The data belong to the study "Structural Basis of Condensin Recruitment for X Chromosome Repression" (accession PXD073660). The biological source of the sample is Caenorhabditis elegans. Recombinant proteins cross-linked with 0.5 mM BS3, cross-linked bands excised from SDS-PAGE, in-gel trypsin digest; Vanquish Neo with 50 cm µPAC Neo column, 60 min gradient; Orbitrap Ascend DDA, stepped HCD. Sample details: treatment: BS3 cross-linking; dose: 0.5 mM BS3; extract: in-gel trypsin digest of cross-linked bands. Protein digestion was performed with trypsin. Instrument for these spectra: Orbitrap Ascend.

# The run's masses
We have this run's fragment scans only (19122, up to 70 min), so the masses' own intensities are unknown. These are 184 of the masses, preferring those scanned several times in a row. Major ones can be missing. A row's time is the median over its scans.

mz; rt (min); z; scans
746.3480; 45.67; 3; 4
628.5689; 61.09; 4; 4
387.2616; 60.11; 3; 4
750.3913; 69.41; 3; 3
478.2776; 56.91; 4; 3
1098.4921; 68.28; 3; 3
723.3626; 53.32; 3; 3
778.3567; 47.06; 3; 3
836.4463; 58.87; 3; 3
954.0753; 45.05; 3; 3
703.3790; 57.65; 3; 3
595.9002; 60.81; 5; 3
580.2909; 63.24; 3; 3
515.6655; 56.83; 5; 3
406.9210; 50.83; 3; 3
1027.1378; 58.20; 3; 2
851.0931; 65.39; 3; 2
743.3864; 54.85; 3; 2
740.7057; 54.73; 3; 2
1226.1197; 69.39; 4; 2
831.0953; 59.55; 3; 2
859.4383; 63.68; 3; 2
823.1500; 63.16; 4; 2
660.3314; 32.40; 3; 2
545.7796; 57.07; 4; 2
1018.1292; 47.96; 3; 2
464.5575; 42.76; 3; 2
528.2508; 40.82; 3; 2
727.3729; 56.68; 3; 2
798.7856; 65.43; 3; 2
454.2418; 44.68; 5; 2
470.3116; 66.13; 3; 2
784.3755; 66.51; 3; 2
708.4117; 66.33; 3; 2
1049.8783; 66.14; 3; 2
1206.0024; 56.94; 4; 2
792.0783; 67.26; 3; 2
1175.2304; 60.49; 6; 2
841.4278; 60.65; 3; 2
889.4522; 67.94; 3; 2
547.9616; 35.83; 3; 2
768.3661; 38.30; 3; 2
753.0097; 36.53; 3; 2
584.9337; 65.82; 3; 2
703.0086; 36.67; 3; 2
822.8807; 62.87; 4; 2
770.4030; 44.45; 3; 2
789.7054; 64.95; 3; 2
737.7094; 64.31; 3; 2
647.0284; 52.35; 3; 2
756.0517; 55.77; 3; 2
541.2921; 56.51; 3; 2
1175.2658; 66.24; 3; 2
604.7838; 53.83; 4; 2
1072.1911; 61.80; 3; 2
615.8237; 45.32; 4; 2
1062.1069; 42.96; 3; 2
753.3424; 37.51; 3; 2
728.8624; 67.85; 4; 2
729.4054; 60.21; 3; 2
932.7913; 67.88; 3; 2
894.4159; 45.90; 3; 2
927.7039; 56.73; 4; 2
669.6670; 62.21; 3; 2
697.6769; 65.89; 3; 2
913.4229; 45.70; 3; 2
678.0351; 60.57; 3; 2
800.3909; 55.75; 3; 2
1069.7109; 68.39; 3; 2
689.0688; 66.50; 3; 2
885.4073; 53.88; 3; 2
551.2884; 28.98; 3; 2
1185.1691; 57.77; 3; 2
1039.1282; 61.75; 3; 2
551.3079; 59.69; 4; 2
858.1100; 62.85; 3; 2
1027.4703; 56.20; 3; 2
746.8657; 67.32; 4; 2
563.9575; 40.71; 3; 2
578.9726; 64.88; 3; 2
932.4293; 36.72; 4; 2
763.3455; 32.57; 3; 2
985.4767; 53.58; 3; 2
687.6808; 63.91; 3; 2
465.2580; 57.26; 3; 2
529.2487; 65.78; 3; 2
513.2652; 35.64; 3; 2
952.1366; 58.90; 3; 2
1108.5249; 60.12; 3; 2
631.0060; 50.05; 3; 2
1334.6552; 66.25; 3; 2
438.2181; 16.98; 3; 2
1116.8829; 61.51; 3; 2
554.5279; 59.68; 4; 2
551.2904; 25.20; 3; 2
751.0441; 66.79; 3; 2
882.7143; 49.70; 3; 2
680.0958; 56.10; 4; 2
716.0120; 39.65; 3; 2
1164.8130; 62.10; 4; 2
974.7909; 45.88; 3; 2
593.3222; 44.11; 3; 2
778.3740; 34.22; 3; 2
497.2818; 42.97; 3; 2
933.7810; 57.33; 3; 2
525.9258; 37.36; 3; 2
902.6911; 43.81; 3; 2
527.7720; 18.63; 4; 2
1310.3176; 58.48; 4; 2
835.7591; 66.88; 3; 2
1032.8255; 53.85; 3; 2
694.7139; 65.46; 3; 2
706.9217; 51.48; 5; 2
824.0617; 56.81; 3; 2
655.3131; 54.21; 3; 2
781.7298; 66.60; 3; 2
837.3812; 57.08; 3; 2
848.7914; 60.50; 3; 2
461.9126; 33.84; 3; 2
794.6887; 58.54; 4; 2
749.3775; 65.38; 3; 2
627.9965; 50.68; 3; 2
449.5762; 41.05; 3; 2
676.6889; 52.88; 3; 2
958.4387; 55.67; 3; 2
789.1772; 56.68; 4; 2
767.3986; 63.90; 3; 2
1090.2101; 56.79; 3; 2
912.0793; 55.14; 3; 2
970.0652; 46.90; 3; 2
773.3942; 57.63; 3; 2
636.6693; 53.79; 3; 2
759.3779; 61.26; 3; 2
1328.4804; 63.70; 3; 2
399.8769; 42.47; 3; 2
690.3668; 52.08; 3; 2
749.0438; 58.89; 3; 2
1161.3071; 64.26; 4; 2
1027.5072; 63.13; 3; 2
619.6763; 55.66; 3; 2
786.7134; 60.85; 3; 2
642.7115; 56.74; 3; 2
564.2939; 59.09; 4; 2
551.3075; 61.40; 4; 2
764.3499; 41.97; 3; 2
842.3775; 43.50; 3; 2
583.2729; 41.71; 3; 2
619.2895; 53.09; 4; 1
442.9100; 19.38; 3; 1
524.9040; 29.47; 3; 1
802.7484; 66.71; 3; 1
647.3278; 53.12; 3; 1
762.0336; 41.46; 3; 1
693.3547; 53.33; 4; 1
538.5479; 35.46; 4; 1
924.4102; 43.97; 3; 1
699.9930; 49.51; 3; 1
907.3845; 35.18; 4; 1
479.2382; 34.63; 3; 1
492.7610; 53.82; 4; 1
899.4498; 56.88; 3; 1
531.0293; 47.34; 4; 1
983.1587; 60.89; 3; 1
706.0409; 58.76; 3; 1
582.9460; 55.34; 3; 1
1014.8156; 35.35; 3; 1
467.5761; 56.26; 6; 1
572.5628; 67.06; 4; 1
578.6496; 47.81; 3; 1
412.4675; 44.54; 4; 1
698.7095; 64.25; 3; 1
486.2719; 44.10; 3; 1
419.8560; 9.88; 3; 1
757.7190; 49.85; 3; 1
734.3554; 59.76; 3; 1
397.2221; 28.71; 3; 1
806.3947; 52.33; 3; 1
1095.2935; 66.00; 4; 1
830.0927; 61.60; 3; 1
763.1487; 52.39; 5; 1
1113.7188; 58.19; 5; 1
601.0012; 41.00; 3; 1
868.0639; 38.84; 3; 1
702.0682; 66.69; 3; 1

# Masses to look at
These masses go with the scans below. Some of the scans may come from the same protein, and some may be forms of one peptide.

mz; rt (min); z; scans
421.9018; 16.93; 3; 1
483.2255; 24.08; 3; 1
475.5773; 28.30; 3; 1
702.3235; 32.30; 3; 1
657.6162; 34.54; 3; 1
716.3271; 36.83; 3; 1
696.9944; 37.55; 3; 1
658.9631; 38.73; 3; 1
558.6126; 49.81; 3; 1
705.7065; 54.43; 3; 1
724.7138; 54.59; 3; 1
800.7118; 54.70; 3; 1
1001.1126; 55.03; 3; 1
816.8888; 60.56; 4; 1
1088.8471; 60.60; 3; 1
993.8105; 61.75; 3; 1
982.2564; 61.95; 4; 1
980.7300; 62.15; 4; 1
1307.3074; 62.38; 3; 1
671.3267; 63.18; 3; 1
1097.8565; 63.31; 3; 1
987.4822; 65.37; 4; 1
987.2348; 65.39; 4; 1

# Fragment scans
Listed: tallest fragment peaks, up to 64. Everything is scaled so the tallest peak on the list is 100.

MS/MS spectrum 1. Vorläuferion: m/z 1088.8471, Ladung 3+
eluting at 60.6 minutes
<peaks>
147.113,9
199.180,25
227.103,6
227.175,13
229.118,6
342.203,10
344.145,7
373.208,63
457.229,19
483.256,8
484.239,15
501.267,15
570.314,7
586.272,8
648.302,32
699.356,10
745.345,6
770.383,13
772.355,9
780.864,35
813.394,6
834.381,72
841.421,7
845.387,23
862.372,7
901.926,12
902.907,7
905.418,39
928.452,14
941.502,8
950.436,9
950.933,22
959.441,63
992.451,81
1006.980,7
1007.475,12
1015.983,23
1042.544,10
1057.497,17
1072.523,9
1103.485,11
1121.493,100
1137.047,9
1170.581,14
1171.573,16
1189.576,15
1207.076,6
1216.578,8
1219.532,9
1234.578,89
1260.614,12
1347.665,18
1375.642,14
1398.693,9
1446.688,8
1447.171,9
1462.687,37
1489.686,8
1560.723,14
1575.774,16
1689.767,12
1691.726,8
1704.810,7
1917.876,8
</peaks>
Leading candidate: IIDDLENKTM[Oxidation]ADNAELDIIESAWM[Oxidation]QPEK
Confidence in the match: 0.99
From: Chromosome condensation protein dpy-27 (dpy-27, P48996)
Marked peaks: y1+ +K = 147.113, y3+ +PE = 373.208, y4+ +Q = 501.267, y5+ +M[Oxidation] = 648.302, y6+ +W = 834.381, y7+ +A = 905.418, y8+ +S = 992.451, y9+ +E = 1121.493, y10+ +I = 1234.578, y11+ +I = 1347.665, y12+ +D = 1462.687, y13+ +L = 1575.774, y14+ +E = 1704.810, b2+ +II = 227.175, b3+ +D = 342.203, b4+ +D = 457.229, b5+ +L = 570.314, b6+ +E = 699.356, b7+ +N = 813.394, b8+ +K = 941.502, b9+ +T = 1042.544, b10+ +M[Oxidation] = 1189.576, b11+ +A = 1260.614, b12+ +D = 1375.642, b13+ +N = 1489.686, b13++ = 745.345, b14+ +A = 1560.723, b14++ = 780.864, b15+ +E = 1689.767, b15++ = 845.387, b16++ +L = 901.926, b17+ +D = 1917.876, b17++ = 959.441, b18++ +I = 1015.983, b19++ +I = 1072.523, b20++ +E = 1137.047, y4-H2O+ = 483.256, y4-NH3+ = 484.239, y6-CH4SO+ = 770.383, y7-CH4SO+ = 841.421, y8-CH4SO+ = 928.452, y9-CH4SO+ = 1057.497, y9-H2O+ = 1103.485, y10-CH4SO+ = 1170.581, y10-H2O+ = 1216.578, y12-CH4SO+ = 1398.693, b10-H2O+ = 1171.573, b14-NH3++ = 772.355, b17-H2O++ = 950.436, b17-NH3++ = 950.933, b18-H2O++ = 1006.980, b18-NH3++ = 1007.475, b22-H2O++ = 1207.076, a2+ = 199.180, internal-PE = 227.103, internal-ID = 229.118, internal-IDD = 344.145

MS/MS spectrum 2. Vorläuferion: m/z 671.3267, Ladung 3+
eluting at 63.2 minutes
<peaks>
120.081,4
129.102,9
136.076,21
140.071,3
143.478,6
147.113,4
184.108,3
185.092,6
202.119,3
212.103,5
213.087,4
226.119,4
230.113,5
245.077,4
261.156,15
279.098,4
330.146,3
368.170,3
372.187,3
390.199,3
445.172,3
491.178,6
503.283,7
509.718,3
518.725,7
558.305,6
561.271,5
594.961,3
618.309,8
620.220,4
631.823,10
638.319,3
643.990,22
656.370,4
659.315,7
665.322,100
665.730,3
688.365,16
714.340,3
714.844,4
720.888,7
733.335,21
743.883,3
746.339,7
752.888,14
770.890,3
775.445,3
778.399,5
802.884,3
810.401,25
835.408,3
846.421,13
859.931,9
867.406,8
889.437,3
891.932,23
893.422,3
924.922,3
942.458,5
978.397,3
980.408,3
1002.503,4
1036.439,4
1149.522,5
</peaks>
Leading candidate: QTYDELM[Oxidation]RIIDDLENK
Confidence in the match: 0.99
From: Chromosome condensation protein dpy-27 (dpy-27, P48996)
Marked peaks: y1+ +K = 147.113, y2+ +N = 261.156, y3+ +E = 390.199, y4+ +L = 503.283, y5+ +D = 618.309, y6+ +D = 733.335, y7+ +I = 846.421, y9++ +RI = 558.305, y10++ +M[Oxidation] = 631.823, y11++ +L = 688.365, y12++ +E = 752.888, y13++ +D = 810.401, y14++ +Y = 891.932, y14+++ = 594.961, y15++ +T = 942.458, b2+ +QT = 230.113, y1-H2O+ = 129.102, y3-H2O+ = 372.187, y11-CH4SO++ = 656.370, y12-CH4SO++ = 720.888, y12-H2O++ = 743.883, y13-CH4SO++ = 778.399, y14-CH4SO++ = 859.931, b2-H2O+ = 212.103, b2-NH3+ = 213.087, b4-NH3+ = 491.178, b5-NH3+ = 620.220, b8-NH3+ = 1036.439, b8-NH3++ = 518.725, b9-NH3+ = 1149.522, b12-H2O++ = 746.339, b13-H2O++ = 802.884, b14-H2O++ = 867.406, b15-NH3++ = 924.922, a2+ = 202.119, p-H2O+++ = 665.322, internal-DE = 245.077, internal-YD = 279.098, imm Y = 136.076

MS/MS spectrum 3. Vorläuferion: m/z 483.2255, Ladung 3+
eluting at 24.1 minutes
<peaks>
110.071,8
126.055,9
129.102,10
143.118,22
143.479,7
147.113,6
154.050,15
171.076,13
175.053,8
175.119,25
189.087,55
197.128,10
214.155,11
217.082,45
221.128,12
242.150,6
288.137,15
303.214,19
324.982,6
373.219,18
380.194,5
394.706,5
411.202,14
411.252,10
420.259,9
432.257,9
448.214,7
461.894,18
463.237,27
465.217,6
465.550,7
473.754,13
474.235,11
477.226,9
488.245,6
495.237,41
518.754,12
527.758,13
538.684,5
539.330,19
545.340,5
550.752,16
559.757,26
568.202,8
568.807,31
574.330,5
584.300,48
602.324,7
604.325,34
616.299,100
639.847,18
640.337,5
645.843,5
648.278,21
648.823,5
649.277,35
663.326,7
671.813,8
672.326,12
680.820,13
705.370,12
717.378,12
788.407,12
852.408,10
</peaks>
Leading candidate: SELEHM[Oxidation]C[Carbamidomethyl]LEKR
Confidence in the match: 0.99
From: Chromosome condensation protein dpy-27 (dpy-27, P48996)
Marked peaks: y1+ +R = 175.119, y2+ +K = 303.214, y3+ +E = 432.257, y4+ +L = 545.340, y5+ +C[Carbamidomethyl] = 705.370, y6+ +M[Oxidation] = 852.408, y7++ +H = 495.237, y8++ +E = 559.757, y9++ +L = 616.299, y9+++ = 411.202, y10++ +E = 680.820, b2+ +SE = 217.082, y6-CH4SO+ = 788.407, y7-CH4SO++ = 463.237, y8-CH4SO++ = 527.758, y8-H2O++ = 550.752, y9-CH4SO++ = 584.300, y10-CH4SO++ = 648.823, y10-H2O++ = 671.813, a2+ = 189.087, p-CH4SO+++ = 461.894, p-H2O+++ = 477.226, internal-LEH = 380.194, imm H = 110.071

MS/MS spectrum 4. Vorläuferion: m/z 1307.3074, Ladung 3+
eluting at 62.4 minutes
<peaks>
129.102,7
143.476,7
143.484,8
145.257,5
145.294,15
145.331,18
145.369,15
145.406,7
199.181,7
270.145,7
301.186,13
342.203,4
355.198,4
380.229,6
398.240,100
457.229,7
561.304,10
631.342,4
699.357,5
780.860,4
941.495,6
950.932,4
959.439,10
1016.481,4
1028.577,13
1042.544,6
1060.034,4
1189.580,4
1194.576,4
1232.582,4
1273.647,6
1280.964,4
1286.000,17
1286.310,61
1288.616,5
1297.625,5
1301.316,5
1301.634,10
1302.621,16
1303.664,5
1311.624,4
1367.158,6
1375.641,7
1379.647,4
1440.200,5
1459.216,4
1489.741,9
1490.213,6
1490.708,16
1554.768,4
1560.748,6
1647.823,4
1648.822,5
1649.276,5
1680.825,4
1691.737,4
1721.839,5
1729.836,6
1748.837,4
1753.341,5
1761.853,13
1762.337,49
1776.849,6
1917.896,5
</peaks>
Against scan 1, this peptide measures about 655.38 Da heavier. Shared peaks include that scan's b6+, b8+, b9+, b10+, b12+, b14++, b17+ and b17++. Shifted by that mass: scan 1's y3+ to 1028.577 (y9+ here), y5+ to 1303.664 (y11+ here), y6+ to 1489.741 (y12+ here), y8+ to 1647.823 (y14+ here), y9+ to 1776.849 (y15+ here).
Leading candidate: IIDDLENKTM[Oxidation]ADNAELDIIESAWM[Oxidation]QPEKLYPPGK
Confidence in the match: 0.99
From: Chromosome condensation protein dpy-27 (dpy-27, P48996)
Marked peaks: y3+ +PGK = 301.186, y4+ +P = 398.240, y5+ +Y = 561.304, y9+ = 1028.577, y11+ +M[Oxidation]Q = 1303.664, y12+ +W = 1489.741, y14+ +SA = 1647.823, y15+ +E = 1776.849, y26++ = 1490.213, b3+ +IID = 342.203, b4+ +D = 457.229, b6+ +LE = 699.357, b8+ +NK = 941.495, b9+ +T = 1042.544, b10+ +M[Oxidation] = 1189.580, b12+ +AD = 1375.641, b14++ +NA = 780.860, b17+ +ELD = 1917.896, b17++ = 959.439, b30++ = 1761.853, y1-H2O+ = 129.102, y4-H2O+ = 380.229, b17-NH3++ = 950.932, b30-NH3++ = 1753.341, a2+ = 199.181, p-H2O+++ = 1301.316, p-NH3+++ = 1301.634, internal-PEK = 355.198, internal-PEKLY = 631.342, y26++ isotope = 1490.708, y14+ isotope = 1648.822

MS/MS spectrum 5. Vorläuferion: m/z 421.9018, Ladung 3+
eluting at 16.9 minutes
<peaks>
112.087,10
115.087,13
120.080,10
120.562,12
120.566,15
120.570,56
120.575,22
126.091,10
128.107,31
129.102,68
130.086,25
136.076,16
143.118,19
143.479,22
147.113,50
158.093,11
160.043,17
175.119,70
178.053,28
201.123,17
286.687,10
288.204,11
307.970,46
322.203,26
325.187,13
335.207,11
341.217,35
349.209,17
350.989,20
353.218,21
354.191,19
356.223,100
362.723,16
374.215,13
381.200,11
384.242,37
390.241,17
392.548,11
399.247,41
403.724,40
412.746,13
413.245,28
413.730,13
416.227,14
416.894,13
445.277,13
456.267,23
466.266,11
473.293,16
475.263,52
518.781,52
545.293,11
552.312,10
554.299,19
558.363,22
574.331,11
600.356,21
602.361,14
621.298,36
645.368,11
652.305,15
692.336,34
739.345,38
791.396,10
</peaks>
Leading candidate: ARYTEAVAARR
Confidence in the match: 0.98
From: Chromosome condensation protein dpy-27 (dpy-27, P48996)
Marked peaks: y1+ +R = 175.119, y4+ +AAR = 473.293, y5++ +V = 286.687, y6++ +A = 322.203, y9++ +YTE = 518.781, b5+ = 621.298, b6+ +A = 692.336, b10++ = 545.293, y1-NH3+ = 158.093, y4-NH3+ = 456.267, p-NH3+++ = 416.227, imm R-NH3 = 112.087, imm Y = 136.076

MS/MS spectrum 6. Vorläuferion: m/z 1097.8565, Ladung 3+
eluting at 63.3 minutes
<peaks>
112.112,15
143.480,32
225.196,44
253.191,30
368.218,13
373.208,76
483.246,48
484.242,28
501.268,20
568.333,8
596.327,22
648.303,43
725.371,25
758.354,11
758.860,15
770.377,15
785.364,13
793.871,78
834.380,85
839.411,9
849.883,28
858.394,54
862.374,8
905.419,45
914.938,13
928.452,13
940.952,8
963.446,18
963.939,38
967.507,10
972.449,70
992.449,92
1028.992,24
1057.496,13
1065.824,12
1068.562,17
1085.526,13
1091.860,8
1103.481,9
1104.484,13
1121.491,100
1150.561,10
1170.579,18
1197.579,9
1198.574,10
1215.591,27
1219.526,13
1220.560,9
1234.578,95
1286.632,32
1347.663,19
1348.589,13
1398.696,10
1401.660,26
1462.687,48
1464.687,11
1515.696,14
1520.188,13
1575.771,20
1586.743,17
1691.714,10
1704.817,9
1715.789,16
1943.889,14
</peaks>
Against scan 1, this peptide measures about 27.03 Da heavier. The peaks in common include that scan's y7+, y8+, y9+, y10+, y11+, y12+, y13+ and y14+. Shifted by that mass, divided by the ion's charge: that scan's b20++ to 1150.561.
Leading candidate: IIDDLENK[Carbamyl]TMADNAELDIIESAWM[Oxidation]QPEK
Confidence in the match: 0.90
From: Chromosome condensation protein dpy-27 (dpy-27, P48996)
Marked peaks: y3+ +PEK = 373.208, y4+ +Q = 501.268, y5+ +M[Oxidation] = 648.303, y6+ +W = 834.380, y7+ +A = 905.419, y8+ +S = 992.449, y9+ +E = 1121.491, y10+ +I = 1234.578, y11+ +I = 1347.663, y12+ +D = 1462.687, y13+ +L = 1575.771, y14+ +E = 1704.817, b20++ = 1150.561, y4-NH3+ = 484.242, y8-CH4SO+ = 928.452, y9-CH4SO+ = 1057.496, y9-H2O+ = 1103.481, y10-CH4SO+ = 1170.579, y12-CH4SO+ = 1398.696, b10-H2O+ = 1198.574, b14-H2O++ = 785.364, b15-H2O++ = 849.883, b17-H2O++ = 963.939

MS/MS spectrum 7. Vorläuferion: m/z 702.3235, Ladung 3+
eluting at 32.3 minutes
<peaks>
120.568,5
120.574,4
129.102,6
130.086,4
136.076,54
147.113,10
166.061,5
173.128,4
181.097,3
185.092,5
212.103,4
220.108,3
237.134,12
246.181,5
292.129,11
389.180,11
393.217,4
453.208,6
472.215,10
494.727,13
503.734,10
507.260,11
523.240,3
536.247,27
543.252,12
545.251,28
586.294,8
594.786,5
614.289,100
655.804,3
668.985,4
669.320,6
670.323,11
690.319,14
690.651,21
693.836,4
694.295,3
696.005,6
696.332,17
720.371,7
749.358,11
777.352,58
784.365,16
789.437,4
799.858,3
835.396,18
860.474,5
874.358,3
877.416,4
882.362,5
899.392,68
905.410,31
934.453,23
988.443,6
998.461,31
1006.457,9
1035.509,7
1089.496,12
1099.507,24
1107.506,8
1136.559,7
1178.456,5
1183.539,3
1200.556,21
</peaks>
Leading candidate: READAAYQTTVDNYNM[Oxidation]VK
Confidence in the match: 0.99
From: Chromosome condensation protein dpy-27 (dpy-27, P48996)
Marked peaks: y1+ +K = 147.113, y2+ +V = 246.181, y3+ +M[Oxidation] = 393.217, y4+ +N = 507.260, y5+ +Y = 670.323, y6+ +N = 784.365, y7+ +D = 899.392, y8+ +V = 998.461, y9+ +T = 1099.507, y10+ +T = 1200.556, b4+ = 472.215, b5+ +A = 543.252, b6+ +A = 614.289, b7+ +Y = 777.352, b7++ = 389.180, b8+ +Q = 905.410, b8++ = 453.208, b9+ +T = 1006.457, b9++ = 503.734, b10+ +T = 1107.506, b14++ = 799.858, y1-H2O+ = 129.102, y1-NH3+ = 130.086, y6-CH4SO+ = 720.371, y7-CH4SO+ = 835.396, y7-NH3+ = 882.362, y9-CH4SO+ = 1035.509, y10-CH4SO+ = 1136.559, y10-NH3+ = 1183.539, y11-H2O++ = 655.804, b9-H2O+ = 988.443, b9-H2O++ = 494.727, b10-H2O+ = 1089.496, b10-H2O++ = 545.251, b11-H2O++ = 594.786, a6+ = 586.294, a7+ = 749.358, a8+ = 877.416, internal-YQ = 292.129, imm Y = 136.076

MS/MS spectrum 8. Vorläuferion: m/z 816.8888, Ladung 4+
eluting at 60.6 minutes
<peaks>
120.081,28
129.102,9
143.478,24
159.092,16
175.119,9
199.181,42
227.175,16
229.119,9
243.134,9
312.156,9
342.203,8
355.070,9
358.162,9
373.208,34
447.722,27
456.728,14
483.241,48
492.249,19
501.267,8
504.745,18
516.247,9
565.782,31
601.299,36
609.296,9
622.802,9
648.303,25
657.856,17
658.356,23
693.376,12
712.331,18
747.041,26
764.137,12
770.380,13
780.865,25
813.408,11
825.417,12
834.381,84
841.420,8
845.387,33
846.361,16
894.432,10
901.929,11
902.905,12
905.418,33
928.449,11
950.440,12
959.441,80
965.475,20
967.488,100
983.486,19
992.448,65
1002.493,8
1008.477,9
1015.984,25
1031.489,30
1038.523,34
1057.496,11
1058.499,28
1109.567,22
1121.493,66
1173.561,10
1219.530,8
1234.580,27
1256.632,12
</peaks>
Same neutral mass as scan 1, in a different charge state and at about the same time. Shared peaks include scan 1's y3+, y4+, y5+, y6+, y7+, y8+, y9+ and y10+.
Leading candidate: IIDDLENKTM[Oxidation]ADNAELDIIESAWM[Oxidation]QPEK
Confidence in the match: 0.99
From: Chromosome condensation protein dpy-27 (dpy-27, P48996)
Marked peaks: y3+ +PEK = 373.208, y4+ +Q = 501.267, y5+ +M[Oxidation] = 648.303, y6+ +W = 834.381, y7+ +A = 905.418, y8+ +S = 992.448, y9+ +E = 1121.493, y10+ +I = 1234.580, b2+ +II = 227.175, b3+ +D = 342.203, b14++ = 780.865, b15++ +E = 845.387, b16++ +L = 901.929, b17++ +D = 959.441, b18++ +I = 1015.984, y1-H2O+ = 129.102, y6-CH4SO+ = 770.380, y7-CH4SO+ = 841.420, y8-CH4SO+ = 928.449, y9-CH4SO+ = 1057.496, b17-H2O++ = 950.440, a2+ = 199.181, internal-ID = 229.119, internal-LE = 243.134, internal-DLE = 358.162, imm W = 159.092

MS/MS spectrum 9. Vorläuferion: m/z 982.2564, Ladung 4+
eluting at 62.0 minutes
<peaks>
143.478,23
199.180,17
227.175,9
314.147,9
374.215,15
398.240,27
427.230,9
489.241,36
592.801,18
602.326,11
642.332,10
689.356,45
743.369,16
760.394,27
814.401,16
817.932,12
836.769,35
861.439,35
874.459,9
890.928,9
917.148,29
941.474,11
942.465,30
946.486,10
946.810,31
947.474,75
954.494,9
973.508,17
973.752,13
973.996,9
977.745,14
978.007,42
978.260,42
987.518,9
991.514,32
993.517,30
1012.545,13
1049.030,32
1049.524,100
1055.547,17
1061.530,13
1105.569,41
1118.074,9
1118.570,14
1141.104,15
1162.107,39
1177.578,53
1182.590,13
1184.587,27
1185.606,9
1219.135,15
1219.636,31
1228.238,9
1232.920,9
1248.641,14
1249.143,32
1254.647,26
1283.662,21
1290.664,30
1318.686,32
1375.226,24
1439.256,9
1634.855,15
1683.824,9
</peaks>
Leading candidate: RSEADALAQLEVGEDVKGIDIINAQLQTSTASIDAQR
Confidence in the match: 0.98
From: Chromosome condensation protein dpy-27 (dpy-27, P48996)
Marked peaks: y3+ +AQR = 374.215, y4+ +D = 489.241, y5+ +I = 602.326, y6+ +S = 689.356, y7+ +A = 760.394, y8+ +T = 861.439, y10+ +TS = 1049.524, y11+ +Q = 1177.578, y12+ +L = 1290.664, b7+ = 743.369, b8+ +A = 814.401, b9+ +Q = 942.465, b10+ +L = 1055.547, b11+ +E = 1184.587, b11++ = 592.801, b12+ +V = 1283.662, b12++ = 642.332, b16+ = 1683.824, b19++ +KGI = 991.514, b20++ +D = 1049.030, b21++ +I = 1105.569, b22++ +I = 1162.107, b23++ +N = 1219.135, b24++ +A = 1254.647, b24+++ = 836.769, b25++ +Q = 1318.686, b26++ +L = 1375.226, b26+++ = 917.148, b27++ +Q = 1439.256, b28+++ +T = 993.517, p-H2O++++ = 977.745, p-NH3++++ = 978.007, internal-II-CO = 199.180, internal-II = 227.175, internal-NAQ = 314.147, internal-INAQ = 427.230, p-NH3++++ isotope = 978.260, b23++ isotope = 1219.636

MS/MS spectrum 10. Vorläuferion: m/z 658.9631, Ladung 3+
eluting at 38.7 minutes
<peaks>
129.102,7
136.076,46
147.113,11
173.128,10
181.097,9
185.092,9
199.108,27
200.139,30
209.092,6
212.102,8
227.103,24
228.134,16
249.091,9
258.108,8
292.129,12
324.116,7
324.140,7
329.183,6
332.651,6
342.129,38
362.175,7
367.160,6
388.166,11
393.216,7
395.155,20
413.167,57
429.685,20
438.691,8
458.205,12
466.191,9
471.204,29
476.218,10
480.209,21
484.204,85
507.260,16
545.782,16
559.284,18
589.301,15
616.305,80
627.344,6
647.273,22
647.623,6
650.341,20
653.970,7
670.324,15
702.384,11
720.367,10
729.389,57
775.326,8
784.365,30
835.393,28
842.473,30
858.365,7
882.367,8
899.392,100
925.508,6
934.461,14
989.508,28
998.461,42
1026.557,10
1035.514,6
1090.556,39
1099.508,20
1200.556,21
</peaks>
Relative to scan 7, the neutral mass is about 130.08 Da lighter. Recurring here: that scan's y3+, y4+, y5+, y6+, y7+, y8+, y9+ and y10+. Shifted by that mass: scan 7's b4+ to 342.129 (b3+ here), b5+ to 413.167 (b4+ here), b6+ to 484.204 (b5+ here), b7+ to 647.273 (b6+ here), b8+ to 775.326 (b7+ here).
Leading candidate: [Delta:H(2)C(2)]-EADAAYQTTVDNYNM[Oxidation]VK
Confidence in the match: 0.90
From: Chromosome condensation protein dpy-27 (dpy-27, P48996)
Marked peaks: y1+ +K = 147.113, y3+ +M[Oxidation]V = 393.216, y4+ +N = 507.260, y5+ +Y = 670.324, y6+ +N = 784.365, y7+ +D = 899.392, y8+ +V = 998.461, y9+ +T = 1099.508, y10+ +T = 1200.556, b2+ +[Delta:H(2)C(2)]-EA = 227.103, b3+ +D = 342.129, b4+ +A = 413.167, b5+ +A = 484.204, b6+ +Y = 647.273, b7+ +Q = 775.326, y1-H2O+ = 129.102, y6-CH4SO+ = 720.367, y7-CH4SO+ = 835.393, y7-NH3+ = 882.367, y8-CH4SO+ = 934.461, y9-CH4SO+ = 1035.514, b2-H2O+ = 209.092, b3-H2O+ = 324.116, b4-H2O+ = 395.155, b5-H2O+ = 466.191, b8-H2O+ = 858.365, a2+ = 199.108, internal-ADA = 258.108, internal-YQ = 292.129, imm Y = 136.076

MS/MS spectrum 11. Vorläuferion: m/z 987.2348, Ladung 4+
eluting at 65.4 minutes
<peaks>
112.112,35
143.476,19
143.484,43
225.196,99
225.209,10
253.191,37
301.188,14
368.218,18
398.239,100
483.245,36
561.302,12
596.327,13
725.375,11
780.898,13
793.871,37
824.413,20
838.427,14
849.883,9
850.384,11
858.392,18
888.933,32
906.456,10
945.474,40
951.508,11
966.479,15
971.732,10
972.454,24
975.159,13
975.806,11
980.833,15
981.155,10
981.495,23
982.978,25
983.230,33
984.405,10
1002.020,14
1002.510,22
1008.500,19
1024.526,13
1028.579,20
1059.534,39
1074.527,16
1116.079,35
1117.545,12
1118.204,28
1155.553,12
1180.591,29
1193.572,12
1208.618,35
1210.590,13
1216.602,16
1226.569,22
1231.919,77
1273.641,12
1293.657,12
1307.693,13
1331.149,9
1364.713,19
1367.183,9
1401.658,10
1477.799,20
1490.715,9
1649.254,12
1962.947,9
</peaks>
Leading candidate: unknown

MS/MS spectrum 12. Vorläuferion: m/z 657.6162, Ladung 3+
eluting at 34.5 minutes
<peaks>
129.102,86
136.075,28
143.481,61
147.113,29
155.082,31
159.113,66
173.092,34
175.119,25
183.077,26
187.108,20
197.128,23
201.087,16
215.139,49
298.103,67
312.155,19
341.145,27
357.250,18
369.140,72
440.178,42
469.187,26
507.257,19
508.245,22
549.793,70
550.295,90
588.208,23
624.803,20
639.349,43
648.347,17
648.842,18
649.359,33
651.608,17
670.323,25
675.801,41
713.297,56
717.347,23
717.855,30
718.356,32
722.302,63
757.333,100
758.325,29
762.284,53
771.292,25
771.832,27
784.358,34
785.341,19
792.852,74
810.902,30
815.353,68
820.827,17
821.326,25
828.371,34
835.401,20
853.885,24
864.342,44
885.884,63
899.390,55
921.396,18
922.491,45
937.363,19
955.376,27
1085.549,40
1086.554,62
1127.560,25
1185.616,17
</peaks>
Leading candidate: no peptide assigned

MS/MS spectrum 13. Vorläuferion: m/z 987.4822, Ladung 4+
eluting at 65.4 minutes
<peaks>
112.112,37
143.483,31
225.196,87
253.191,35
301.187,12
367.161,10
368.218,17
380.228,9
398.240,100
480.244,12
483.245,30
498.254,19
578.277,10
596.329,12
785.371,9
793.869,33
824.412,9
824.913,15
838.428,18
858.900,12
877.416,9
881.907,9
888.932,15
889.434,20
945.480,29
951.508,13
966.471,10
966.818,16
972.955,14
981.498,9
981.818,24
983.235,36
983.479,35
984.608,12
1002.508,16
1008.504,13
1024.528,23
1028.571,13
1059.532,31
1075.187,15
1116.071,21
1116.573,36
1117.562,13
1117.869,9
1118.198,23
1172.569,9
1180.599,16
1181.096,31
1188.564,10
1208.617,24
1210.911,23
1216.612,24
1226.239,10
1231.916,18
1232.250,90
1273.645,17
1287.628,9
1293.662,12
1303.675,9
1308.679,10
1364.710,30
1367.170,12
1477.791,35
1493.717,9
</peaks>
Leading candidate: no confident match

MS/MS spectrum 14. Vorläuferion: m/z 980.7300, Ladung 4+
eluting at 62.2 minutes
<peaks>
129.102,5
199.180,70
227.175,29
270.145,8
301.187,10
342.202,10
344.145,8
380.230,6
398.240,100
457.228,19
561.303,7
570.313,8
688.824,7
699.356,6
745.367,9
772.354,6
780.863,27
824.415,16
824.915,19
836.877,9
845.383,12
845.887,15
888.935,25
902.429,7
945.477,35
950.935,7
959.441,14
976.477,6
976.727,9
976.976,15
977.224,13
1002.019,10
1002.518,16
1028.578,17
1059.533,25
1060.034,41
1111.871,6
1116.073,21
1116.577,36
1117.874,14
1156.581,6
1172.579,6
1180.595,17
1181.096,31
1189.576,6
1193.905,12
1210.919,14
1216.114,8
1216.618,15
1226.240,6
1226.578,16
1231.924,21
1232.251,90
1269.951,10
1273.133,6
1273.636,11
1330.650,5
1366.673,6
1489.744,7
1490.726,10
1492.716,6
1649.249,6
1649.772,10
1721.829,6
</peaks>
Same neutral mass as scan 4, in a different charge state and at about the same time. Recurring here: that scan's b10+, b14++, b17++, y3+, y4+, y5+, y9+ and y12+.
Leading candidate: IIDDLENKTM[Oxidation]ADNAELDIIESAWM[Oxidation]QPEKLYPPGK
Confidence in the match: 0.98
From: Chromosome condensation protein dpy-27 (dpy-27, P48996)
Marked peaks: y3+ +PGK = 301.187, y4+ +P = 398.240, y5+ +Y = 561.303, y9+ = 1028.578, y12+ +WM[Oxidation]Q = 1489.744, y14++ +SA = 824.415, y15++ +E = 888.935, y16++ +I = 945.477, y17++ +I = 1002.019, y18++ +D = 1059.533, y19++ +L = 1116.073, y20++ +E = 1180.595, y21++ +A = 1216.114, y22++ +N = 1273.133, y23++ +D = 1330.650, y32+++ = 1231.924, b2+ +II = 227.175, b3+ +D = 342.202, b4+ +D = 457.228, b5+ +L = 570.313, b6+ +E = 699.356, b10+ = 1189.576, b14++ = 780.863, b15++ +E = 845.383, b17++ +LD = 959.441, y1-H2O+ = 129.102, y4-H2O+ = 380.230, b14-NH3++ = 772.354, b15-NH3++ = 836.877, b17-NH3++ = 950.935, a2+ = 199.180, p-NH3++++ = 976.477, internal-IDD = 344.145, y14++ isotope = 824.915, b15++ isotope = 845.887, p-NH3++++ isotope = 976.727, p-NH3++++ 2nd isotope = 976.976, p-NH3++++ 3rd isotope = 977.224, y17++ isotope = 1002.518, y18++ isotope = 1060.034, y19++ isotope = 1116.577, y20++ isotope = 1181.096, y21++ isotope = 1216.618, y32+++ isotope = 1232.251, y22++ isotope = 1273.636

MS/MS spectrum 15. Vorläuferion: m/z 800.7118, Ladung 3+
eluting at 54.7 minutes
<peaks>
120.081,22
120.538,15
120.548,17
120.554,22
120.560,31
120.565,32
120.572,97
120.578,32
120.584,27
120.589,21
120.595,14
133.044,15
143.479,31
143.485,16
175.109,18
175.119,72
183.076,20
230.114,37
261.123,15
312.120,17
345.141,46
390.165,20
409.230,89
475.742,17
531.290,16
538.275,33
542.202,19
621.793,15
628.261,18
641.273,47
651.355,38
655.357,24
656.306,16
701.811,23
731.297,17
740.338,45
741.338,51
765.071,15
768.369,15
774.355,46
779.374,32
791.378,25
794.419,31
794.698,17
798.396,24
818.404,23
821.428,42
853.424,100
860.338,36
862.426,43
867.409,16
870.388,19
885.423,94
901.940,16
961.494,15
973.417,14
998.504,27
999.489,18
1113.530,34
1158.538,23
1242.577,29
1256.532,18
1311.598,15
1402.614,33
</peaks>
Leading candidate: MTDGHVVLPYEC[Carbamidomethyl]ISM[Oxidation]IEPHR
Confidence in the match: 0.99
From: Chromosome condensation protein dpy-27 (dpy-27, P48996)
Marked peaks: y1+ +R = 175.119, y3+ +PH = 409.230, y4+ +E = 538.275, y5+ +I = 651.355, y6+ +M[Oxidation] = 798.396, y7+ +S = 885.423, y8+ +I = 998.504, y9+ +C[Carbamidomethyl] = 1158.538, y12++ +PYE = 774.355, b5+ = 542.202, b6+ +V = 641.273, b7+ +V = 740.338, b8+ +L = 853.424, b9++ +P = 475.742, b10+ +Y = 1113.530, b11+ +E = 1242.577, b11++ = 621.793, b12+ +C[Carbamidomethyl] = 1402.614, b12++ = 701.811, y4-NH3++ = 261.123, y7-CH4SO+ = 821.428, y7-H2O+ = 867.409, p-CH4SO+++ = 779.374, p-H2O+++ = 794.698, internal-PYE = 390.165, imm C(cam) = 133.044

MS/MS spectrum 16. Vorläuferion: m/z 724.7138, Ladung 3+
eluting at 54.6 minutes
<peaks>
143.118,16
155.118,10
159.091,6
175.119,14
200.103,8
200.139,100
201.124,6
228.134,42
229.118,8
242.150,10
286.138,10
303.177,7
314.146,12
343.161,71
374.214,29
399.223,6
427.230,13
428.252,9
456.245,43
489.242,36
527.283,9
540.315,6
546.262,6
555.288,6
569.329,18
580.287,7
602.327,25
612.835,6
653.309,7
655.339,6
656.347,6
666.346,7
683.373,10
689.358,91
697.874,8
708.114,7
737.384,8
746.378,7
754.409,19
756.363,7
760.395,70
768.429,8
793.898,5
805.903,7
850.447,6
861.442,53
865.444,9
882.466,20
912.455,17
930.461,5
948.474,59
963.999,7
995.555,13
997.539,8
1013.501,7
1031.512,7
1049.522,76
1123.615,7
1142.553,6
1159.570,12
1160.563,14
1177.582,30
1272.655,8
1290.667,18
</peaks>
Leading candidate: [Carbamidomethyl]-GIDIINAQLQTSTASIDAQR
Confidence in the match: 0.40
Alternative assignments: GID[Carbamidomethyl]IINAQLQTSTASIDAQR (confidence 0.10)
The doubt is over which residue is modified.
From: Chromosome condensation protein dpy-27 (dpy-27, P48996), if the peptide is right
Marked peaks for the first candidate: y1+ +R = 175.119, y2+ +Q = 303.177, y3+ +A = 374.214, y4+ +D = 489.242, y5+ +I = 602.327, y6+ +S = 689.358, y7+ +A = 760.395, y8+ +T = 861.442, y9+ +S = 948.474, y10+ +T = 1049.522, y11+ +Q = 1177.582, y12+ +L = 1290.667, b2+ +[Carbamidomethyl]-GI = 228.134, b3+ +D = 343.161, b4+ +I = 456.245, b5+ +I = 569.329, b6+ +N = 683.373, b7+ +A = 754.409, b8+ +Q = 882.466, b9+ +L = 995.555, b10+ +Q = 1123.615, y9-H2O+ = 930.461, y10-H2O+ = 1031.512, y11-H2O+ = 1159.570, y11-NH3+ = 1160.563, y11-H2O++ = 580.287, y12-H2O+ = 1272.655, y15-NH3++ = 793.898, y18-H2O++ = 963.999, b6-NH3+ = 666.346, b7-NH3+ = 737.384, b8-NH3+ = 865.444, a2+ = 200.139, a4+ = 428.252, internal-AQ = 200.103, internal-SI = 201.124, internal-ID = 229.118, internal-QL = 242.150, internal-NAQ = 314.146, internal-INAQ = 427.230

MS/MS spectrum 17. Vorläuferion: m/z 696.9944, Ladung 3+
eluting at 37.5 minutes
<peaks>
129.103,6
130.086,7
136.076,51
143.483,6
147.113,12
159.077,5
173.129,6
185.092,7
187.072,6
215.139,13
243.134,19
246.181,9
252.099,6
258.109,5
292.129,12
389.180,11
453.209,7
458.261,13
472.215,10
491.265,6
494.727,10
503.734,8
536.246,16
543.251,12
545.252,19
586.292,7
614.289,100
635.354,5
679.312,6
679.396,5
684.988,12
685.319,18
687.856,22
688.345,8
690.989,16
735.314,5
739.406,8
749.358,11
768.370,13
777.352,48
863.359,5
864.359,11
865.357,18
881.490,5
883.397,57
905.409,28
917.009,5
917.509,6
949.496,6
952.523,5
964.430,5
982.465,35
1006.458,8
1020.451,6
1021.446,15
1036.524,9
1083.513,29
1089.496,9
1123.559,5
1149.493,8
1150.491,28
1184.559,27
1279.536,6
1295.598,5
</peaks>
Against scan 7, this peptide measures about 15.99 Da lighter. The peaks in common include scan 7's b7+, b7++, b8+, b8++, b9+, b9++, y1+ and y2+. Moved by the same mass: scan 7's y4+ to 491.265, y6+ to 768.370, y7+ to 883.397, y8+ to 982.465, y9+ to 1083.513.
Leading candidate: READAAYQTTVDNYNMVK
Confidence in the match: 0.99
From: Chromosome condensation protein dpy-27 (dpy-27, P48996)
Marked peaks: y1+ +K = 147.113, y2+ +V = 246.181, y4+ +NM = 491.265, y6+ +NY = 768.370, y7+ +D = 883.397, y8+ +V = 982.465, y9+ +T = 1083.513, y10+ +T = 1184.559, b4+ = 472.215, b5+ +A = 543.251, b6+ +A = 614.289, b7+ +Y = 777.352, b7++ = 389.180, b8+ +Q = 905.409, b8++ = 453.209, b9+ +T = 1006.458, b9++ = 503.734, y1-H2O+ = 129.103, y1-NH3+ = 130.086, y11-NH3+ = 1295.598, b9-H2O++ = 494.727, b10-H2O+ = 1089.496, b10-H2O++ = 545.252, a6+ = 586.292, a7+ = 749.358, p-H2O+++ = 690.989, internal-AD-CO = 159.077, internal-AD = 187.072, internal-ADA = 258.109, internal-YQ = 292.129, imm Y = 136.076

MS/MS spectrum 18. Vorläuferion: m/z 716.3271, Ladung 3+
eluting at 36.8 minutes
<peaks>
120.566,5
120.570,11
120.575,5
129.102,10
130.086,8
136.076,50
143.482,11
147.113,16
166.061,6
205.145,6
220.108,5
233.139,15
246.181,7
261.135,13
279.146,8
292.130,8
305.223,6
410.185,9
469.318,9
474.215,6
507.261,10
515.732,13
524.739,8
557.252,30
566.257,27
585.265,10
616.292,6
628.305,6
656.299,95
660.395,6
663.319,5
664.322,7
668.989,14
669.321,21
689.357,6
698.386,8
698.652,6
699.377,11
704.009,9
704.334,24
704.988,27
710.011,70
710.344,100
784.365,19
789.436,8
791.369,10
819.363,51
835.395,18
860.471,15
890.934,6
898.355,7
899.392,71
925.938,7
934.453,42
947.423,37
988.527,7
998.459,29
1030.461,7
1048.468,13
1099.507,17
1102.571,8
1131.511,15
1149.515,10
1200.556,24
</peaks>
Leading candidate: [Acetyl]-READAAYQTTVDNYNM[Oxidation]VK
Confidence in the match: 0.35
From: Chromosome condensation protein dpy-27 (dpy-27, P48996), if the peptide is right
Marked peaks: y1+ +K = 147.113, y2+ +V = 246.181, y4+ +NM[Oxidation] = 507.261, y6+ +NY = 784.365, y7+ +D = 899.392, y8+ +V = 998.459, y9+ +T = 1099.507, y10+ +T = 1200.556, b5+ = 585.265, b6+ +A = 656.299, b7+ +Y = 819.363, b7++ = 410.185, b8+ +Q = 947.423, b8++ = 474.215, b9+ +T = 1048.468, b9++ = 524.739, b10+ +T = 1149.515, y1-H2O+ = 129.102, y1-NH3+ = 130.086, y7-CH4SO+ = 835.395, b9-H2O+ = 1030.461, b9-H2O++ = 515.732, b10-H2O+ = 1131.511, b10-H2O++ = 566.257, a6+ = 628.305, a7+ = 791.369, internal-YQ = 292.130, imm Y = 136.076

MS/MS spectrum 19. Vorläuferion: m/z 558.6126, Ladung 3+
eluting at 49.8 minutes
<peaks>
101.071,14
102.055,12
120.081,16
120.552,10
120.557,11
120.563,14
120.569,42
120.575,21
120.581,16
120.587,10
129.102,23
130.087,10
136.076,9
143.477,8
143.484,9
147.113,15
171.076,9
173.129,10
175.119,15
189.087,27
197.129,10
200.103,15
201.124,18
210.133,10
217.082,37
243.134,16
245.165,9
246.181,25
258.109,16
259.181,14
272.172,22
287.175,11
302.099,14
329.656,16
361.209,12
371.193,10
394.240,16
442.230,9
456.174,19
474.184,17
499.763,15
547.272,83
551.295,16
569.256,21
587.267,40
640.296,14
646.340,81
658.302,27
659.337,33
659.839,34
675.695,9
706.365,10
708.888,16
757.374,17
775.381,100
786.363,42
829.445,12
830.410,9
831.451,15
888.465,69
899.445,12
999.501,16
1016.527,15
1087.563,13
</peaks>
Leading candidate: SEADALAQLEVGEDVK
Confidence in the match: 0.99
From: Chromosome condensation protein dpy-27 (dpy-27, P48996)
Marked peaks: y1+ +K = 147.113, y2+ +V = 246.181, y3+ +D = 361.209, y5+ +GE = 547.272, y6+ +V = 646.340, y7+ +E = 775.381, y8+ +L = 888.465, y9+ +Q = 1016.527, y10+ +A = 1087.563, b2+ +SE = 217.082, b5+ +ADA = 474.184, b6+ +L = 587.267, b7+ +A = 658.302, b8+ +Q = 786.363, b9+ +L = 899.445, y1-H2O+ = 129.102, y1-NH3+ = 130.087, y7-H2O+ = 757.374, y9-NH3+ = 999.501, y9-H2O++ = 499.763, b5-H2O+ = 456.174, b6-H2O+ = 569.256, b7-H2O+ = 640.296, a2+ = 189.087, internal-AQ = 200.103, internal-LE = 243.134, internal-ADA = 258.109, internal-GED = 302.099, internal-QLE = 371.193, internal-AQLE = 442.230, imm Q = 101.071, imm E = 102.055

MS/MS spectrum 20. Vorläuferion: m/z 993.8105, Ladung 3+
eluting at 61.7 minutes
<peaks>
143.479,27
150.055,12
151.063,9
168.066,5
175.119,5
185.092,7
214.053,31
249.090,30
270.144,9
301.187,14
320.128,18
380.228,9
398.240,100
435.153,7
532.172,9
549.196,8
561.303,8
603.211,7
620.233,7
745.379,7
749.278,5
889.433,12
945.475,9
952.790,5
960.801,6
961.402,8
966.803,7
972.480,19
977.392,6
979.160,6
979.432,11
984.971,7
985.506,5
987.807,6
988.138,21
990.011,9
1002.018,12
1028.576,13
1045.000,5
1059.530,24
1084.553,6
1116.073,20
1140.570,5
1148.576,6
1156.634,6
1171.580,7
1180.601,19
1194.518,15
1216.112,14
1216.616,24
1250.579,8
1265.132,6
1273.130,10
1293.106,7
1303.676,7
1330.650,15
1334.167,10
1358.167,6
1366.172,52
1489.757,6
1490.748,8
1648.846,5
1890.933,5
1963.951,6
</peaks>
Compared with scan 14, the neutral mass is about 940.48 Da lighter. Recurring here: scan 14's y16++, y17++, y18++, y19++, y20++, y21++, y22++ and y23++. Moved by the same mass: scan 14's b10+ to 249.090 (b2+ here).
Leading candidate: TM[Oxidation]ADNAELDIIESAWM[Oxidation]QPEKLYPPGK
Confidence in the match: 0.99
From: Chromosome condensation protein dpy-27 (dpy-27, P48996)
Marked peaks: y3+ +PGK = 301.187, y4+ +P = 398.240, y5+ +Y = 561.303, y9+ = 1028.576, y10+ +Q = 1156.634, y11+ +M[Oxidation] = 1303.676, y12+ +W = 1489.757, y12++ = 745.379, y16++ = 945.475, y17++ +I = 1002.018, y18++ +D = 1059.530, y19++ +L = 1116.073, y20++ +E = 1180.601, y21++ +A = 1216.112, y22++ +N = 1273.130, y23++ +D = 1330.650, y24++ +A = 1366.172, b2+ +TM[Oxidation] = 249.090, b3+ +A = 320.128, b4+ +D = 435.153, b5+ +N = 549.196, b6+ +A = 620.233, b7+ +E = 749.278, b9+ +LD = 977.392, y4-H2O+ = 380.228, y20-H2O++ = 1171.580, y24-CH4SO++ = 1334.167, b2-CH4SO+ = 185.092, b5-NH3+ = 532.172, b6-NH3+ = 603.211, p-CH4SO+++ = 972.480, p-H2O+++ = 987.807, p-NH3+++ = 988.138, y21++ isotope = 1216.616, y12+ isotope = 1490.748

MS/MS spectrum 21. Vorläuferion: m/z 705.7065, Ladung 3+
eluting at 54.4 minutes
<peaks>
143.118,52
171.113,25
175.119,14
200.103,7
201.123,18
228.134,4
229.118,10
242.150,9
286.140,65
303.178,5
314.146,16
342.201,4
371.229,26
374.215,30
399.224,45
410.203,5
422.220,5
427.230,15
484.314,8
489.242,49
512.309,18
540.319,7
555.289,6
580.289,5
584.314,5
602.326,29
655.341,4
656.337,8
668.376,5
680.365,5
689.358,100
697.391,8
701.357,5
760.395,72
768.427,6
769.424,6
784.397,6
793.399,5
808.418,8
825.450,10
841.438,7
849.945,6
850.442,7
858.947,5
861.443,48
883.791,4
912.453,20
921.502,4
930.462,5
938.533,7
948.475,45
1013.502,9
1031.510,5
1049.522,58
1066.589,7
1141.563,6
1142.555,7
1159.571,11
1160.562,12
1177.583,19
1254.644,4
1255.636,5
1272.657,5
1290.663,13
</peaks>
Relative to scan 9, the neutral mass is about 1810.90 Da lighter. Shared peaks include that scan's y4+, y5+, y6+, y7+, y8+, y10+, y11+ and y12+.
Leading candidate: GIDIINAQLQTSTASIDAQR
Confidence in the match: 0.99
From: Chromosome condensation protein dpy-27 (dpy-27, P48996)
Marked peaks: y1+ +R = 175.119, y2+ +Q = 303.178, y3+ +A = 374.215, y4+ +D = 489.242, y5+ +I = 602.326, y6+ +S = 689.358, y7+ +A = 760.395, y8+ +T = 861.443, y9+ +S = 948.475, y10+ +T = 1049.522, y11+ +Q = 1177.583, y12+ +L = 1290.663, y16++ = 858.947, b2+ +GI = 171.113, b3+ +D = 286.140, b4+ +I = 399.224, b5+ +I = 512.309, b7+ +NA = 697.391, b8+ +Q = 825.450, b9+ +L = 938.533, b10+ +Q = 1066.589, y5-H2O+ = 584.314, y8-H2O++ = 422.220, y9-H2O+ = 930.462, y10-H2O+ = 1031.510, y11-H2O+ = 1159.571, y11-NH3+ = 1160.562, y11-H2O++ = 580.289, y12-H2O+ = 1272.657, y13-NH3++ = 701.357, y15-H2O++ = 793.399, y16-H2O++ = 849.945, y16-NH3++ = 850.442, b7-NH3+ = 680.365, b8-NH3+ = 808.418, b9-NH3+ = 921.502, a2+ = 143.118, a4+ = 371.229, a5+ = 484.314, internal-AQ = 200.103, internal-SI = 201.123, internal-IN = 228.134, internal-ID = 229.118, internal-QL = 242.150, internal-NAQ = 314.146, internal-IDI = 342.201, internal-INAQ = 427.230

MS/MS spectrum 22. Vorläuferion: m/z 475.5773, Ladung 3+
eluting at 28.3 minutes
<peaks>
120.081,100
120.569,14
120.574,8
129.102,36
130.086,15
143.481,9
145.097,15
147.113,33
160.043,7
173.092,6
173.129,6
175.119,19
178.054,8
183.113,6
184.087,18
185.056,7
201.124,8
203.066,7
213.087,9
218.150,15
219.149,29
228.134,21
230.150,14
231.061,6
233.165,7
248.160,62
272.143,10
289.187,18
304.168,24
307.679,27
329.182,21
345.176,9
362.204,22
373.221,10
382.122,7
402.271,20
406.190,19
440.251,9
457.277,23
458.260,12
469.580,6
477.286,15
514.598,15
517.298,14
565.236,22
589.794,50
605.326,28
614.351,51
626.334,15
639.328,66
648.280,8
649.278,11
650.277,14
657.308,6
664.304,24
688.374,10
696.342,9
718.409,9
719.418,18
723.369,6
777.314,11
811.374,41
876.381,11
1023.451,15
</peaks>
Leading candidate: unassigned

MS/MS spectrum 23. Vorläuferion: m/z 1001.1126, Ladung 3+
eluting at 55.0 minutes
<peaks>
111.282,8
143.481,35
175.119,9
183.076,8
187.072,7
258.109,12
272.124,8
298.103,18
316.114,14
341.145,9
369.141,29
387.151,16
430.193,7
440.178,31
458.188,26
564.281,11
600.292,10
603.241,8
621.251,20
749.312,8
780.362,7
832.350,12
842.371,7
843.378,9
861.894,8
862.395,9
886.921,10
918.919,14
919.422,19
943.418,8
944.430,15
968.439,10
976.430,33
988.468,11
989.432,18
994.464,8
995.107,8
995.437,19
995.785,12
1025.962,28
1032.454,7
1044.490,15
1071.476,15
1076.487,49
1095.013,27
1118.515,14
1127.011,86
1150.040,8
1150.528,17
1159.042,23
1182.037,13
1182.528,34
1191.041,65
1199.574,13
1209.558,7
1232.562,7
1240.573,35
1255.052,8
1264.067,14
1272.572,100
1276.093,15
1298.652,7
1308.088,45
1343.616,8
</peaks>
Leading candidate: EADAAYQTTVDNYNM[Oxidation]VKQTYDELM[Oxidation]R
Confidence in the match: 0.99
From: Chromosome condensation protein dpy-27 (dpy-27, P48996)
Marked peaks: y1+ +R = 175.119, y4+ +ELM[Oxidation] = 564.281, y6+ +YD = 842.371, y7+ +T = 943.418, y8+ +Q = 1071.476, y9+ +K = 1199.574, y9++ = 600.292, y10+ +V = 1298.652, y12++ +NM[Oxidation] = 780.362, y13++ +Y = 861.894, y14++ +N = 918.919, y15++ +D = 976.430, y16++ +V = 1025.962, y17++ +T = 1076.487, y18++ +T = 1127.011, y19++ +Q = 1191.041, y20++ +Y = 1272.572, y21++ +A = 1308.088, y22++ +A = 1343.616, b3+ +EAD = 316.114, b4+ +A = 387.151, b5+ +A = 458.188, b6+ +Y = 621.251, b7+ +Q = 749.312, y14-CH4SO++ = 886.921, y15-CH4SO++ = 944.430, y17-CH4SO++ = 1044.490, y18-CH4SO++ = 1095.013, y19-CH4SO++ = 1159.042, y19-H2O++ = 1182.037, y20-CH4SO++ = 1240.573, y20-NH3++ = 1264.067, y21-CH4SO++ = 1276.093, b2-H2O+ = 183.076, b3-H2O+ = 298.103, b4-H2O+ = 369.141, b5-H2O+ = 440.178, b6-H2O+ = 603.241, b8-H2O+ = 832.350, b10-H2O+ = 1032.454, a5+ = 430.193, p-H2O+++ = 995.107, p-NH3+++ = 995.437, internal-AD = 187.072, internal-ADA = 258.109, y13++ isotope = 862.395, y14++ isotope = 919.422

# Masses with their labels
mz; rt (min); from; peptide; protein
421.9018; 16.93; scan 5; ARYTEAVAARR; dpy-27
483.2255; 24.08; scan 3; SELEHM[Oxidation]C[Carbamidomethyl]LEKR; dpy-27
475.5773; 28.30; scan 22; unassigned; -
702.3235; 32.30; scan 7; READAAYQTTVDNYNM[Oxidation]VK; dpy-27
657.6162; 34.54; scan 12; unassigned; -
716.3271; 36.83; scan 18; [Acetyl]-READAAYQTTVDNYNM[Oxidation]VK (only a guess); dpy-27, if the peptide is right
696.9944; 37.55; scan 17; READAAYQTTVDNYNMVK; dpy-27
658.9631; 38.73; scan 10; [Delta:H(2)C(2)]-EADAAYQTTVDNYNM[Oxidation]VK; dpy-27
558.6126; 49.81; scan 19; SEADALAQLEVGEDVK; dpy-27
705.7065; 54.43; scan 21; GIDIINAQLQTSTASIDAQR; dpy-27
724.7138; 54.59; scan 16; [Carbamidomethyl]-GIDIINAQLQTSTASIDAQR (only a guess); dpy-27, if the peptide is right
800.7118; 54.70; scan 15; MTDGHVVLPYEC[Carbamidomethyl]ISM[Oxidation]IEPHR; dpy-27
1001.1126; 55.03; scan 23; EADAAYQTTVDNYNM[Oxidation]VKQTYDELM[Oxidation]R; dpy-27
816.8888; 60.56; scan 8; IIDDLENKTM[Oxidation]ADNAELDIIESAWM[Oxidation]QPEK; dpy-27
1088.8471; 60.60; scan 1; IIDDLENKTM[Oxidation]ADNAELDIIESAWM[Oxidation]QPEK; dpy-27
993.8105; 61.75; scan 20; TM[Oxidation]ADNAELDIIESAWM[Oxidation]QPEKLYPPGK; dpy-27
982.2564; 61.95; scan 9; RSEADALAQLEVGEDVKGIDIINAQLQTSTASIDAQR; dpy-27
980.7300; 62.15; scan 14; IIDDLENKTM[Oxidation]ADNAELDIIESAWM[Oxidation]QPEKLYPPGK; dpy-27
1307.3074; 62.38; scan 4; IIDDLENKTM[Oxidation]ADNAELDIIESAWM[Oxidation]QPEKLYPPGK; dpy-27
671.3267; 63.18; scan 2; QTYDELM[Oxidation]RIIDDLENK; dpy-27
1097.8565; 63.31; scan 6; IIDDLENK[Carbamyl]TMADNAELDIIESAWM[Oxidation]QPEK; dpy-27
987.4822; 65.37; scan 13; unassigned; -
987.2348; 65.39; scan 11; unassigned; -

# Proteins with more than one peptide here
- Scans 1, 2, 3, 4, 5, 6, 7, 8, 9, 10, 14, 15, 17, 19, 20, 21 and 23: 13 peptides of Chromosome condensation protein dpy-27 (dpy-27, P48996). These scans cover residues 954-1070 and 1083-1102 of its 1469 residues. Scans 16 and 18 may belong here too.